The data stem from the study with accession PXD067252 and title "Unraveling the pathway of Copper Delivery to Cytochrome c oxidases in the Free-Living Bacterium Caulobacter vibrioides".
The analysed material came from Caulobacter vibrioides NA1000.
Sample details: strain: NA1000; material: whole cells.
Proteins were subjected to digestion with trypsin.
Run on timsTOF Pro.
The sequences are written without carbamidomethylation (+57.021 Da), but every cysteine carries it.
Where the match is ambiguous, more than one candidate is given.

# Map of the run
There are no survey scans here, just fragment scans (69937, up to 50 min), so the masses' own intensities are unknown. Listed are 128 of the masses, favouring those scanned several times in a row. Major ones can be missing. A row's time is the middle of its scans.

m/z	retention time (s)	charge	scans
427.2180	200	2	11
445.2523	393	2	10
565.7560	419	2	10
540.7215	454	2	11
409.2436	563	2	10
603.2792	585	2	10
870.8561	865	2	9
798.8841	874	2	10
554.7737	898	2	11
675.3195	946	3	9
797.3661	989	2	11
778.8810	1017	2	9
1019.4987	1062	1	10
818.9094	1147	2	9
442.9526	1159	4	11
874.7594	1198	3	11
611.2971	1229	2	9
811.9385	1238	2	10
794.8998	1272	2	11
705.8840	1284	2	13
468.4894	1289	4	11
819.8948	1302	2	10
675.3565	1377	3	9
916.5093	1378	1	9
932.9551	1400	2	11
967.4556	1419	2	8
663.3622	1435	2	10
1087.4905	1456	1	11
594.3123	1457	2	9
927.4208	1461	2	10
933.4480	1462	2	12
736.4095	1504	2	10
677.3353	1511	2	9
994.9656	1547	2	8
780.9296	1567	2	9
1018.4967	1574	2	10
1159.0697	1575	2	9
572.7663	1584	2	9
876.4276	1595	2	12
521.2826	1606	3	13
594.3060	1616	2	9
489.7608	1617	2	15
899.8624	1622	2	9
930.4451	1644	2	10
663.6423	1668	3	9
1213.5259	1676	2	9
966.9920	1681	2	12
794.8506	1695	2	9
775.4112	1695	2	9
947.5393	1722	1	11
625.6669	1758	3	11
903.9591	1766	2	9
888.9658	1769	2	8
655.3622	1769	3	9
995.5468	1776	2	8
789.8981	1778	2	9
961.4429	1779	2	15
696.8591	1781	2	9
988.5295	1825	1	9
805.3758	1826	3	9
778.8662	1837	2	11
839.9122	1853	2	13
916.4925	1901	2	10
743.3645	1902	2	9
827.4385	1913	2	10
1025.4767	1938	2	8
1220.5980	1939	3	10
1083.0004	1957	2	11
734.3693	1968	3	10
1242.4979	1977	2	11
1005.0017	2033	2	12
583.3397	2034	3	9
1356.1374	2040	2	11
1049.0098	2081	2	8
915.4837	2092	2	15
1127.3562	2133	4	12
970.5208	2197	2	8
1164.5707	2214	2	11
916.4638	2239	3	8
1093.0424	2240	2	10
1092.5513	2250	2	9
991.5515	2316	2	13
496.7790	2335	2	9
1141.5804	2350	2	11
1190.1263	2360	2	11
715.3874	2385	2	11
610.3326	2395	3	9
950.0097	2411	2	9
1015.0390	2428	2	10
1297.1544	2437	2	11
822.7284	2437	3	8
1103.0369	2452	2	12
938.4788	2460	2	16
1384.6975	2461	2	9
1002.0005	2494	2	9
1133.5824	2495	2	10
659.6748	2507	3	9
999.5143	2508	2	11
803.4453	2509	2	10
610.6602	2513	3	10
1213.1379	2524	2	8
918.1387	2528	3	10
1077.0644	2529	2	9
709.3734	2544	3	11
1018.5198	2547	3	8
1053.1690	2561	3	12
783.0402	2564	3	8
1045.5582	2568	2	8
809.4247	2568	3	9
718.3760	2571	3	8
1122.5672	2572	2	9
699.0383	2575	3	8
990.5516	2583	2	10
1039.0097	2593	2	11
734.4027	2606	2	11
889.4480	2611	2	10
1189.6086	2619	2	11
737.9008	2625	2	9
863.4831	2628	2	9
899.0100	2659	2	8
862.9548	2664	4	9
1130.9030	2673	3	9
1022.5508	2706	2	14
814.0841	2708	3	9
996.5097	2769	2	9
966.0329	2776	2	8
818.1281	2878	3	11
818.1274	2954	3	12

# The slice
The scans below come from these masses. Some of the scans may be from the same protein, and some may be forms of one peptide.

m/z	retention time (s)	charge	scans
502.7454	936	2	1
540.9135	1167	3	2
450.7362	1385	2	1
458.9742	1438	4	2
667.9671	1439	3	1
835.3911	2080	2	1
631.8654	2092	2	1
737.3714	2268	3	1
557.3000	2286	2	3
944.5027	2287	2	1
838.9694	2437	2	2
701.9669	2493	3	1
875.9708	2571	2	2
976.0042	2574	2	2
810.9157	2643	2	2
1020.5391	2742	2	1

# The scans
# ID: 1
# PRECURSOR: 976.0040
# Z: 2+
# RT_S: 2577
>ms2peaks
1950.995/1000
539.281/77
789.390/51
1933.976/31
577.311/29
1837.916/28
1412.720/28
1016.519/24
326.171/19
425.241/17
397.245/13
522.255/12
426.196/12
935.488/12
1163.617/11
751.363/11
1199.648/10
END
Peaks accounted for: none
Best match: no confident match

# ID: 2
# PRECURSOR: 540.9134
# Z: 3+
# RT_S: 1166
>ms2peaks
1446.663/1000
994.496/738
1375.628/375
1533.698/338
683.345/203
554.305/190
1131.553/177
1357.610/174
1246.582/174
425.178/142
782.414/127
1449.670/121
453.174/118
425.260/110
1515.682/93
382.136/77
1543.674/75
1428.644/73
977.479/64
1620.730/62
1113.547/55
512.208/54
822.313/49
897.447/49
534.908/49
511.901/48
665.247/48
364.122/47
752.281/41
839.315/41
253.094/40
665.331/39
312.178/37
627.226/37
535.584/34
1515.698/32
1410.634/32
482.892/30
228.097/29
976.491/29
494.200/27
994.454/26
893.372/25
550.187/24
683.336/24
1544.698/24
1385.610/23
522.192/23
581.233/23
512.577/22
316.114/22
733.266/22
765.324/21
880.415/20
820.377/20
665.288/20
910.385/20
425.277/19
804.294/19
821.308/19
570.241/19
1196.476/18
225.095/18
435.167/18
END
Peaks accounted for: 312.178 y2 +HR | 425.260 y3 +L | 554.305 y4 +E | 683.345 y5 +E | 782.414 y6 +V | 897.447 y7 +D | 994.496 y8 +P | 1131.553 y9 +H | 1246.582 y10 +D | 1375.628 y11 +E | 1446.663 y12 +A | 482.892 y12+++ | 1533.698 y13 +S | 511.901 y13+++ | 839.315 b8 | 1196.476 b11 +VEE | 665.331 y5-H2O | 880.415 y7-NH3 | 976.491 y8-H2O | 977.479 y8-NH3 | 1113.547 y9-H2O | 1357.610 y11-H2O | 1428.644 y12-H2O | 1515.682 y13-H2O | 228.097 b3-H2O | 821.308 b8-H2O | 534.908 precursor-H2O+++ | 1620.730 precursor | 253.094 DH internal | 316.114 AED internal | 382.136 EDH internal | 453.174 AEDH internal | 570.241 PDVEE internal
Best match: SSAEDHPDVEELHR - very strong
Protein: Ferric uptake regulation protein (fur, A0A0H3C2M1)

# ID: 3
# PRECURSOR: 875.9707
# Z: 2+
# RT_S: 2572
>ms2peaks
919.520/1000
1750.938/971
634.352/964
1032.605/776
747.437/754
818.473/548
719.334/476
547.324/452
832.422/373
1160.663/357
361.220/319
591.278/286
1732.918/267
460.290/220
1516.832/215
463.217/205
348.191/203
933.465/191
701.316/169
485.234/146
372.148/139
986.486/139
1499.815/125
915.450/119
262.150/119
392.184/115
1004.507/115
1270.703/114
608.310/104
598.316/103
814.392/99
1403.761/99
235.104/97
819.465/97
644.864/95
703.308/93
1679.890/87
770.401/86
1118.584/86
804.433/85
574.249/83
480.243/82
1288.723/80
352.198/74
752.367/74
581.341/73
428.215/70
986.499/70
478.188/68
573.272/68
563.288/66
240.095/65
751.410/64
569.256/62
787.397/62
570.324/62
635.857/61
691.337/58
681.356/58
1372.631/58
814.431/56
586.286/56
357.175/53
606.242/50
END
Peaks accounted for: 262.150 y2 +SR | 361.220 y3 +V | 460.290 y4 +V | 547.324 y5 +S | 634.352 y6 +S | 747.437 y7 +L | 818.473 y8 +A | 919.520 y9 +T | 1032.605 y10 +L | 1160.663 y11 +Q | 1288.723 y12 +Q | 644.864 y12++ | 1403.761 y13 +D | 1516.832 y14 +L | 1679.890 y15 +Y | 235.104 b2 +AY | 348.191 b3 +L | 463.217 b4 +D | 591.278 b5 +Q | 719.334 b6 +Q | 832.422 b7 +L | 933.465 b8 +T | 1004.507 b9 +A | 1270.703 y12-H2O | 635.857 y12-H2O++ | 1499.815 y14-NH3 | 573.272 b5-H2O | 574.249 b5-NH3 | 701.316 b6-H2O | 915.450 b8-H2O | 986.499 b9-H2O | 691.337 a6 | 1750.938 precursor | 357.175 LDQ internal | 372.148 DQQ internal | 392.184 YLD internal | 485.234 LDQQ internal
Best match: AYLDQQLTALSSVVSR - very strong
Protein: Cobaltochelatase subunit CobT (CCNA_00708, A0A0H3C7M1)

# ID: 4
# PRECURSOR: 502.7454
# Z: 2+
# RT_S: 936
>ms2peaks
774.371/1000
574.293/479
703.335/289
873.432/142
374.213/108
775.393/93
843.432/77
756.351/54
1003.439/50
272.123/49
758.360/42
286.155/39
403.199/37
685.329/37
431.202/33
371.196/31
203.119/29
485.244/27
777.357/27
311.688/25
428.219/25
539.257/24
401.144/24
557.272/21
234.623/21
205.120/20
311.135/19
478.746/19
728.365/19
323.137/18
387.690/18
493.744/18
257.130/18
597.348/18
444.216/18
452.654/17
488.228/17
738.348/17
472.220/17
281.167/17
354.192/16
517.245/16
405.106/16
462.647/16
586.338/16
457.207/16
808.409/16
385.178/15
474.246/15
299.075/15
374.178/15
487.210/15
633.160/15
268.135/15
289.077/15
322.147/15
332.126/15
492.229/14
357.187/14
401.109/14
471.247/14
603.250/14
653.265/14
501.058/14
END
Peaks accounted for: 374.213 y3 +AQR | 574.293 y5 +AE | 703.335 y6 +E | 774.371 y7 +A | 387.690 y7++ | 873.432 y8 +V | 357.187 y3-NH3 | 485.244 y4-H2O | 557.272 y5-NH3 | 685.329 y6-H2O | 428.219 y8-H2O++ | 203.119 a2 | 272.123 AEA internal
Best match: MVAEAEAQR - very strong
Protein: P-type Zn(2+) transporter (CCNA_02811, A0A0H3CA19)

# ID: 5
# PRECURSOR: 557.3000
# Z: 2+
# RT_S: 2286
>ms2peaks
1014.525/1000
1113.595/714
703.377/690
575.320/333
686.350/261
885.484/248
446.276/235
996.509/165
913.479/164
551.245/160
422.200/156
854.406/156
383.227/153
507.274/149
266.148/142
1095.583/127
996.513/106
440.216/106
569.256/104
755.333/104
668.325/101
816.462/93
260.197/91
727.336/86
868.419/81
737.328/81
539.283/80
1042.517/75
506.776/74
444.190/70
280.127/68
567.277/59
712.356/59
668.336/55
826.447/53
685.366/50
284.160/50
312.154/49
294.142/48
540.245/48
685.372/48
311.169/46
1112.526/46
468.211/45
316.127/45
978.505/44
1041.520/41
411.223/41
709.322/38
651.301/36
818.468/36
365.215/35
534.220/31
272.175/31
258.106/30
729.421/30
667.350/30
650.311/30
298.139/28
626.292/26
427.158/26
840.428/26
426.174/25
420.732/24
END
Peaks accounted for: 260.197 y2 +LK | 446.276 y3 +W | 575.320 y4 +E | 703.377 y5 +Q | 816.462 y6 +I | 885.484 y7 +S[Dehydrated] | 1014.525 y8 +E | 298.139 b3 +VES[Dehydrated] | 411.223 b4 +I | 539.283 b5 +Q | 668.325 b6 +E | 854.406 b7 +W | 685.366 y5-H2O | 686.350 y5-NH3 | 996.513 y8-H2O | 280.127 b3-H2O | 650.311 b6-H2O | 651.301 b6-NH3 | 383.227 a4 | 1113.595 precursor | 258.106 QE internal | 311.169 S[Dehydrated]IQ internal | 312.154 ES[Dehydrated]I internal | 316.127 EW internal | 426.174 QEW-H2O internal | 440.216 ES[Dehydrated]IQ internal | 444.190 QEW internal
Best match: VES[Dehydrated]IQEWLK - strong
Protein: Small ribosomal subunit protein bS16 (rpsP, B8GVS9)

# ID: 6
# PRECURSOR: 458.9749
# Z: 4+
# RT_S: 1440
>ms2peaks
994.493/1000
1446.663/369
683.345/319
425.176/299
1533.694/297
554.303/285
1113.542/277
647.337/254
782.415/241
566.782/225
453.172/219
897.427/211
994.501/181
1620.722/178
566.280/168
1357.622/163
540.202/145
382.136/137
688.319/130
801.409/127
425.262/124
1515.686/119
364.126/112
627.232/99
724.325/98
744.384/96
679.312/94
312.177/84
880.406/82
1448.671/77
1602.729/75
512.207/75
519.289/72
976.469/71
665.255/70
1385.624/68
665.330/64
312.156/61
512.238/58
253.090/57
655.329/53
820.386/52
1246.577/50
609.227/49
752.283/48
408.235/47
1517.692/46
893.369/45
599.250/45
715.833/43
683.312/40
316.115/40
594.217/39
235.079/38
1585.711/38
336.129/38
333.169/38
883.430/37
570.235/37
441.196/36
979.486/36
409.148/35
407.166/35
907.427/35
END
Against scan 2, this peptide measures about 212.15 Da heavier. The peaks in common include that scan's y3, y4, y5, y6, y8, y10, y12 and y13.
Peaks accounted for: 312.177 y2 +HR | 425.262 y3 +L | 554.303 y4 +E | 683.345 y5 +E | 782.415 y6 +V | 994.493 y8 +PD | 566.280 y9++ +H | 1246.577 y10 +D | 688.319 y11++ +E | 1446.663 y12 +A | 1533.694 y13 +S | 1620.722 y14 +S | 408.235 y3-NH3 | 665.330 y5-H2O | 333.169 y5-H2O++ | 880.406 y7-NH3 | 1113.542 y9-H2O | 1357.622 y11-H2O | 679.312 y11-H2O++ | 1515.686 y13-H2O | 312.156 PDV internal | 316.115 AED internal | 364.126 EDH-H2O internal | 382.136 EDH internal | 441.196 PDVE internal | 453.172 AEDH internal | 570.235 PDVEE internal | 566.782 y9++ isotope
Best match: VLSSAEDHPDVEELHR - very strong
Protein: Ferric uptake regulation protein (fur, A0A0H3C2M1)

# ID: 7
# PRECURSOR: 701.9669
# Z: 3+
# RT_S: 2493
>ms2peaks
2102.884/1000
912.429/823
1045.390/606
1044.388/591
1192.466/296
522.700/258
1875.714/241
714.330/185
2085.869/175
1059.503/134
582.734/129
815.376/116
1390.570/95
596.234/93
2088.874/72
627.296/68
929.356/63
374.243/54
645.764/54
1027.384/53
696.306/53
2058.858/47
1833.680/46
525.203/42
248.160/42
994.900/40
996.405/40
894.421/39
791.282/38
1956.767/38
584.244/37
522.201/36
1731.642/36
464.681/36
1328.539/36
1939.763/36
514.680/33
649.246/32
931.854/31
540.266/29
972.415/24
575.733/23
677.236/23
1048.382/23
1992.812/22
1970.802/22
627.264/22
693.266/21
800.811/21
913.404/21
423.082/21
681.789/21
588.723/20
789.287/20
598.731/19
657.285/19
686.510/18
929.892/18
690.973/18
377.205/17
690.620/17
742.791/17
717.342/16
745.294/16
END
Peaks accounted for: none
Best match: no reliable match

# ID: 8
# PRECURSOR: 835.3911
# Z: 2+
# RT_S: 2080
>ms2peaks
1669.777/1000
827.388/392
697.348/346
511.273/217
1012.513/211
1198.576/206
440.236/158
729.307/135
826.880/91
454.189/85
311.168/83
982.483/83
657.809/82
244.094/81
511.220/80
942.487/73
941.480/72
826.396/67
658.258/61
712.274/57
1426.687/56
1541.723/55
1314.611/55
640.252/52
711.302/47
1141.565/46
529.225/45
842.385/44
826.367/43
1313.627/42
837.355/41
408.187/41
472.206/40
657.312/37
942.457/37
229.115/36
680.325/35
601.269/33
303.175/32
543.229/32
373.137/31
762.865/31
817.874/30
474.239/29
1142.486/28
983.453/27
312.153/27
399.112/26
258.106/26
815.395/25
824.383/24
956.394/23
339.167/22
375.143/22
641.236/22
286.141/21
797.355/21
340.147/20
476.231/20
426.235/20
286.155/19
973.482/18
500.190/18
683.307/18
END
Peaks accounted for: 303.175 y2 +QR | 440.236 y3 +H | 511.273 y4 +A | 697.348 y5 +W | 941.480 y7 +LM | 1012.513 y8 +A | 1141.565 y9 +E | 1198.576 y10 +G | 1313.627 y11 +D | 657.312 y11++ | 1426.687 y12 +I | 244.094 b2 +EN | 472.206 b4 +ID | 529.225 b5 +G | 658.258 b6 +E | 729.307 b7 +A | 842.385 b8 +L | 286.155 y2-NH3 | 680.325 y5-NH3 | 339.167 b3-H2O | 340.147 b3-NH3 | 454.189 b4-H2O | 511.220 b5-H2O | 640.252 b6-H2O | 641.236 b6-NH3 | 711.302 b7-H2O | 712.274 b7-NH3 | 824.383 b8-H2O | 956.394 b9-NH3 | 1142.486 b10-NH3 | 826.396 precursor-H2O++ | 826.880 precursor-NH3++ | 1669.777 precursor | 286.141 IDG internal | 373.137 DGEA internal | 942.487 y7 isotope
Best match: ENIDGEALMWAHQR - very strong
Protein: Cobaltochelatase subunit CobT (CCNA_00708, A0A0H3C7M1)

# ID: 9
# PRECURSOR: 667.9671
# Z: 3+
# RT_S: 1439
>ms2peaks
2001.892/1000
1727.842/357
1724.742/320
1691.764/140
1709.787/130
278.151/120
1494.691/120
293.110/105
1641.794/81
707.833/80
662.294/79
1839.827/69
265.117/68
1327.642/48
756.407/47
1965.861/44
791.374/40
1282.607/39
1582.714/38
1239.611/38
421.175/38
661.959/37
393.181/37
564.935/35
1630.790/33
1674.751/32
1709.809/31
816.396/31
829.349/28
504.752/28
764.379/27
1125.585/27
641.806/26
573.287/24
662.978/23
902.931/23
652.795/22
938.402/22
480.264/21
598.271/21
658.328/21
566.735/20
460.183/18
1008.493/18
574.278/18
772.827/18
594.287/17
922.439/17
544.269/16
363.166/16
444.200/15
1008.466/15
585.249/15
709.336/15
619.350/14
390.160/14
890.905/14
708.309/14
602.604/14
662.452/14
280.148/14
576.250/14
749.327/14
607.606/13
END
Peaks accounted for: 278.151 y2 +MK | 393.181 y3 +D | 619.350 y5 +LI | 756.407 y6 +H | 1008.493 y8 +HD | 504.752 y8++ | 573.287 y9++ +H | 1282.607 y10 +H | 641.806 y10++ | 1494.691 y12 +PD | 791.374 y13++ +S | 1709.787 y14 +Q | 293.110 b2 +YE | 421.175 b3 +Q | 1724.742 b14 | 1691.764 y14-H2O | 265.117 a2 | 661.959 precursor-H2O+++ | 662.294 precursor-NH3+++ | 2001.892 precursor
Best match: YEQSPDHHHDHLIDMK - very strong
Protein: Ferric uptake regulation protein (fur, A0A0H3C2M1)

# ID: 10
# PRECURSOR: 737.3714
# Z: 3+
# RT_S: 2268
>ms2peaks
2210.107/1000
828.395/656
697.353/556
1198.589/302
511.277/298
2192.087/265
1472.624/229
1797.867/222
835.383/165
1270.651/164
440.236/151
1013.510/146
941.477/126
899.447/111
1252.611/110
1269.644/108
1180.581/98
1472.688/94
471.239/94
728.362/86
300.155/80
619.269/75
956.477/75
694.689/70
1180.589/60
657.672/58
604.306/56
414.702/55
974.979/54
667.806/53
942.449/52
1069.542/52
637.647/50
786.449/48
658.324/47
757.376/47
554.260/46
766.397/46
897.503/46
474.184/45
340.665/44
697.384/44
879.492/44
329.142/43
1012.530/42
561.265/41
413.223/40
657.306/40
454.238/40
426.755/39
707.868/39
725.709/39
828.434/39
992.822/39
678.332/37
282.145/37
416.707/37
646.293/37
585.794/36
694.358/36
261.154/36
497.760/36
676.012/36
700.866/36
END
Compared with scan 8, this peptide measures about 540.32 Da heavier. Shared peaks include scan 8's y3, y4, y5, y7 and y11++. Moved by the same mass: that scan's b4 to 1012.530 (b9 here), b5 to 1069.542 (b10 here), b6 to 1198.589 (b11 here), b7 to 1269.644 (b12 here).
Peaks accounted for: 440.236 y3 +HQR | 511.277 y4 +A | 697.353 y5 +W | 828.395 y6 +M | 414.702 y6++ | 941.477 y7 +L | 471.239 y7++ | 657.306 y11++ | 835.383 y14++ +ENI | 1797.867 y15 +K | 899.447 y15++ | 694.358 y18+++ +GLL | 300.155 b3 +EGL | 897.503 b8 | 1012.530 b9 +D | 1069.542 b10 +G | 1198.589 b11 +E | 1269.644 b12 +A | 757.376 b14++ +LM | 340.665 y5-NH3++ | 282.145 b3-H2O | 766.397 b7-H2O | 879.492 b8-H2O | 497.760 b9-H2O++ | 1180.581 b11-H2O | 1252.611 b12-NH3 | 2210.107 precursor | 694.689 y18+++ isotope | 1270.651 b12 isotope
Best match: EGLLKENIDGEALMWAHQR - very strong
Protein: Cobaltochelatase subunit CobT (CCNA_00708, A0A0H3C7M1)

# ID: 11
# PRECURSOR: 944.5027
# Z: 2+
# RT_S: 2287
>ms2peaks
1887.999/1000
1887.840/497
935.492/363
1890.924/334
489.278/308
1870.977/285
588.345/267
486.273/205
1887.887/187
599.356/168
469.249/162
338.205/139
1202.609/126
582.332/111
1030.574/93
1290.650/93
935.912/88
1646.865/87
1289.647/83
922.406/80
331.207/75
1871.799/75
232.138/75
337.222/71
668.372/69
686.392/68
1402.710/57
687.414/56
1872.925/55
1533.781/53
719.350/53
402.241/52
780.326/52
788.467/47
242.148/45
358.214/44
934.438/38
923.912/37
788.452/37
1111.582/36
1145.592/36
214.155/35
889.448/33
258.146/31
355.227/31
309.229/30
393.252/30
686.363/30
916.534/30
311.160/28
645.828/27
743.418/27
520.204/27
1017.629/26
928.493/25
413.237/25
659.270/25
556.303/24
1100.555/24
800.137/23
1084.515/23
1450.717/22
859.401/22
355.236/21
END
Peaks accounted for: 232.138 y2 +GR | 331.207 y3 +V | 402.241 y4 +A | 489.278 y5 +S | 588.345 y6 +V | 687.414 y7 +V | 788.467 y8 +T | 916.534 y9 +Q | 1030.574 y10 +N | 1145.592 y11 +D | 1202.609 y12 +G | 1289.647 y13 +S | 1402.710 y14 +L | 1533.781 y15 +M | 1646.865 y16 +I | 242.148 b2 +QI | 355.236 b3 +I | 486.273 b4 +M | 599.356 b5 +L | 686.392 b6 +S | 743.418 b7 +G | 1100.555 b10 +DNQ | 337.222 b3-H2O | 338.205 b3-NH3 | 469.249 b4-NH3 | 582.332 b5-NH3 | 668.372 b6-H2O | 214.155 a2 | 935.492 precursor-H2O++ | 1887.999 precursor | 258.146 LSG internal | 358.214 IIM internal | 1290.650 y13 isotope
Best match: QIIMLSGDNQTVVSAVGR - very strong
Protein: P-type Zn(2+) transporter (CCNA_02811, A0A0H3CA19)

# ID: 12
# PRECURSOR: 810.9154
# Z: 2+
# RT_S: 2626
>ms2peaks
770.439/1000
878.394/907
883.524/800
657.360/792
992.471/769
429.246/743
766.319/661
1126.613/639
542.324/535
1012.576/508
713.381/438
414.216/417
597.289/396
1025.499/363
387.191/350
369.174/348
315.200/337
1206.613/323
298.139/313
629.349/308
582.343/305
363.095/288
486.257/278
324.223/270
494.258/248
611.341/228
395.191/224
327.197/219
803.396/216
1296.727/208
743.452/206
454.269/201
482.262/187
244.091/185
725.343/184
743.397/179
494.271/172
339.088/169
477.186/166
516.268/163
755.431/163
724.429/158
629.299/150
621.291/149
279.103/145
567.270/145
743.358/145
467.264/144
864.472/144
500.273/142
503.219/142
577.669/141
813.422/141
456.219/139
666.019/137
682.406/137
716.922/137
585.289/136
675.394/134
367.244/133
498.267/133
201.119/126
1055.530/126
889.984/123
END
Peaks accounted for: 766.319 y7 | 992.471 y9 +LI | 1206.613 y11 +TL | 516.268 b5 | 629.349 b6 +L | 298.139 b3-H2O | 611.341 b6-H2O | 724.429 b7-H2O
Best match: DTVVTLLIDNSGSMR - weak
Protein: Cobaltochelatase subunit CobT (CCNA_00708, A0A0H3C7M1), if the peptide is right

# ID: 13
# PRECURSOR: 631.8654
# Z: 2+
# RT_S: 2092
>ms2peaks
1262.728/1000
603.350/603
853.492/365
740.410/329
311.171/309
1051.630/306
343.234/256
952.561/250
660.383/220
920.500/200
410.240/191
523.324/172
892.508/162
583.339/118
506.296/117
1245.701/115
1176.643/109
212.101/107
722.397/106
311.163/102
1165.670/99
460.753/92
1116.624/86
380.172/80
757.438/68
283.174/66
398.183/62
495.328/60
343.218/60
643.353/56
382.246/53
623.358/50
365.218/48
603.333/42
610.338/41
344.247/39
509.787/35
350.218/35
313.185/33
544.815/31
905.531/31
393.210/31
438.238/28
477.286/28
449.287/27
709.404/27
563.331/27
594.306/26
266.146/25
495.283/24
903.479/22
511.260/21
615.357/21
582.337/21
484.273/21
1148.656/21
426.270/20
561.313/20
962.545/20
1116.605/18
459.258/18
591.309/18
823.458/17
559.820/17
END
Peaks accounted for: 343.234 y3 +PVK | 506.296 y4 +Y | 603.350 y5 +P | 740.410 y6 +H | 853.492 y7 +L | 952.561 y8 +V | 1051.630 y9 +V | 1165.670 y10 +N | 583.339 y10++ | 212.101 b2 +PN | 311.171 b3 +V | 410.240 b4 +V | 523.324 b5 +L | 660.383 b6 +H | 757.438 b7 +P | 920.500 b8 +Y | 460.753 b8++ | 1116.624 b10 +PV | 1148.656 y10-NH3 | 393.210 b4-NH3 | 643.353 b6-NH3 | 903.479 b8-NH3 | 283.174 a3 | 382.246 a4 | 495.328 a5 | 892.508 a8 | 623.358 precursor-NH3++ | 1262.728 precursor | 313.185 NVV internal | 350.218 VLH internal | 398.183 HPY internal | 426.270 NVVL internal | 449.287 VVLH internal
Best match: PNVVLHPYPVK - very strong
Protein: YdcF-like family protein (CCNA_02301, A0A0H3C9H1)

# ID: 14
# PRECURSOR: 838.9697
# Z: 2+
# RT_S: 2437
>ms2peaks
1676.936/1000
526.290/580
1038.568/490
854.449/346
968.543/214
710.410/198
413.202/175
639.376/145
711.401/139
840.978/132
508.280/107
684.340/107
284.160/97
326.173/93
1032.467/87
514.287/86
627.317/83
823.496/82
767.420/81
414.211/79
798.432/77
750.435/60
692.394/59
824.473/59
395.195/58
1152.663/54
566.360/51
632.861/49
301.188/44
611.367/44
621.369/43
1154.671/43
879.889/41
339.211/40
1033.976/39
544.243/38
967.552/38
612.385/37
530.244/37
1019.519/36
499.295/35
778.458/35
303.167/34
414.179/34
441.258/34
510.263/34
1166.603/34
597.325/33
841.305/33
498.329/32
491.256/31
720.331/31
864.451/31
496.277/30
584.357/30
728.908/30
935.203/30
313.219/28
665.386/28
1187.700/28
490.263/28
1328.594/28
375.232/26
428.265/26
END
Peaks accounted for: 375.232 y3 +VTR | 490.263 y4 +D | 627.317 y5 +H | 684.340 y6 +G | 854.449 y8 +GI | 1038.568 y10 +AI | 632.861 y12++ +LI | 284.160 b3 +SPV | 413.202 b4 +E | 526.290 b5 +L | 639.376 b6 +I | 710.410 b7 +A | 823.496 b8 +I | 1187.700 b12 | 395.195 b4-H2O | 508.280 b5-H2O | 621.369 b6-H2O | 692.394 b7-H2O | 1676.936 precursor | 326.173 PVE internal
Best match: SPVELIAIGIGHDVTR - very strong
Protein: Cobaltochelatase subunit CobT (CCNA_00708, A0A0H3C7M1)

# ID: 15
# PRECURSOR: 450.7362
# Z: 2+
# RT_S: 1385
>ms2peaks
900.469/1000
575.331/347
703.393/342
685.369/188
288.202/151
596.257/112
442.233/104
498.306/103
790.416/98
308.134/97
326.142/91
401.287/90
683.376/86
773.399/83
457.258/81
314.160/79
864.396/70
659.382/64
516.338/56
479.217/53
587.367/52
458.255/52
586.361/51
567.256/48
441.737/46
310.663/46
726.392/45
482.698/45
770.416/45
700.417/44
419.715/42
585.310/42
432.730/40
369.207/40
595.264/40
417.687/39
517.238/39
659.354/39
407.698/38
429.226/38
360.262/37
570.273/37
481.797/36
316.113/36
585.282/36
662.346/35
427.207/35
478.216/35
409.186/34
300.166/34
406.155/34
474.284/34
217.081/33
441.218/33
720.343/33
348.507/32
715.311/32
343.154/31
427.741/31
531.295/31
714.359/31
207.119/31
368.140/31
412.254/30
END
Peaks accounted for: 288.202 y2 +IR | 474.284 y3 +W | 575.331 y4 +T | 703.393 y5 +Q | 326.142 b3 +QS[Dehydrated]Q | 457.258 y3-NH3 | 685.369 y5-H2O | 308.134 b3-H2O | 409.186 b4-H2O | 595.264 b5-H2O | 596.257 b5-NH3 | 441.737 precursor-H2O++ | 442.233 precursor-NH3++ | 900.469 precursor
Best match: QS[Dehydrated]QTWIR - weak
Protein: Oxalurate catabolism protein HpxZ (CCNA_02697, A0A0H3CB92), if the peptide is right

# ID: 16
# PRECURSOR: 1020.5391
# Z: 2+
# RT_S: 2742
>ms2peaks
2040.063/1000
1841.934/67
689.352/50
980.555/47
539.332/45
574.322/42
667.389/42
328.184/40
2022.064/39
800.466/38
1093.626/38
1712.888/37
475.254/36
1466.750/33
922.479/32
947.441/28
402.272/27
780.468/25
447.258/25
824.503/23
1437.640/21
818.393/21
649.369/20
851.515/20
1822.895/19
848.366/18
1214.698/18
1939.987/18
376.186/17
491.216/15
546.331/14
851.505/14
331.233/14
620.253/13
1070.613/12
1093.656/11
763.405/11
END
Peaks accounted for: 331.233 y3 +IAK | 402.272 y4 +A | 539.332 y5 +H | 667.389 y6 +Q | 780.468 y7 +L | 851.505 y8 +A | 980.555 y9 +E | 1093.626 y10 +I | 1466.750 y13 +DEE | 1712.888 y15 +FV | 1841.934 y16 +E | 328.184 b3 +VVE | 475.254 b4 +F | 574.322 b5 +V | 689.352 b6 +D | 818.393 b7 +E | 947.441 b8 +E | 1822.895 b16 | 447.258 a4 | 546.331 a5 | 2040.063 precursor | 376.186 VEF internal | 491.216 EFVD internal
Best match: VVEFVDEEIEALQHAIAK - very strong
Protein: Ferric uptake regulation protein (fur, A0A0H3C2M1)

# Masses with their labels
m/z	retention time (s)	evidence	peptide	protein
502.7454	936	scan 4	MVAEAEAQR	P-type Zn(2+) transporter (A0A0H3CA19)
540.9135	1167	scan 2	SSAEDHPDVEELHR	fur
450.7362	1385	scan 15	QS[Dehydrated]QTWIR (only a guess)	Oxalurate catabolism protein HpxZ (A0A0H3CB92), if the peptide is right
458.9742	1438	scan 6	VLSSAEDHPDVEELHR	fur
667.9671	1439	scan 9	YEQSPDHHHDHLIDMK	fur
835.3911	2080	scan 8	ENIDGEALMWAHQR	Cobaltochelatase subunit CobT (A0A0H3C7M1)
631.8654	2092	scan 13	PNVVLHPYPVK	YdcF-like family protein (A0A0H3C9H1)
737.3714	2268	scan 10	EGLLKENIDGEALMWAHQR	Cobaltochelatase subunit CobT (A0A0H3C7M1)
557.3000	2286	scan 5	VES[Dehydrated]IQEWLK	rpsP
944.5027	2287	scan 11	QIIMLSGDNQTVVSAVGR	P-type Zn(2+) transporter (A0A0H3CA19)
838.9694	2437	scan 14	SPVELIAIGIGHDVTR	Cobaltochelatase subunit CobT (A0A0H3C7M1)
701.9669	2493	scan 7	unknown	-
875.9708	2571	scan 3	AYLDQQLTALSSVVSR	Cobaltochelatase subunit CobT (A0A0H3C7M1)
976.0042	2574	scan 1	unknown	-
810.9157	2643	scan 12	DTVVTLLIDNSGSMR (only a guess)	Cobaltochelatase subunit CobT (A0A0H3C7M1), if the peptide is right
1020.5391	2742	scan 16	VVEFVDEEIEALQHAIAK	fur

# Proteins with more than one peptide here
- Scans 2, 6, 9 and 16: 4 peptides of Ferric uptake regulation protein (fur, A0A0H3C2M1). These scans cover residues 25-40, 79-94 and 98-115 of its 135 residues.
- Scans 3, 8, 10 and 14: 4 peptides of Cobaltochelatase subunit CobT (CCNA_00708, A0A0H3C7M1). These scans cover residues 335-350, 502-520 and 568-583 of its 642 residues. Scan 12 may belong here too.
- Scans 4 and 11: 2 peptides of P-type Zn(2+) transporter (CCNA_02811, A0A0H3CA19). These scans cover residues 262-270 and 517-534 of its 677 residues.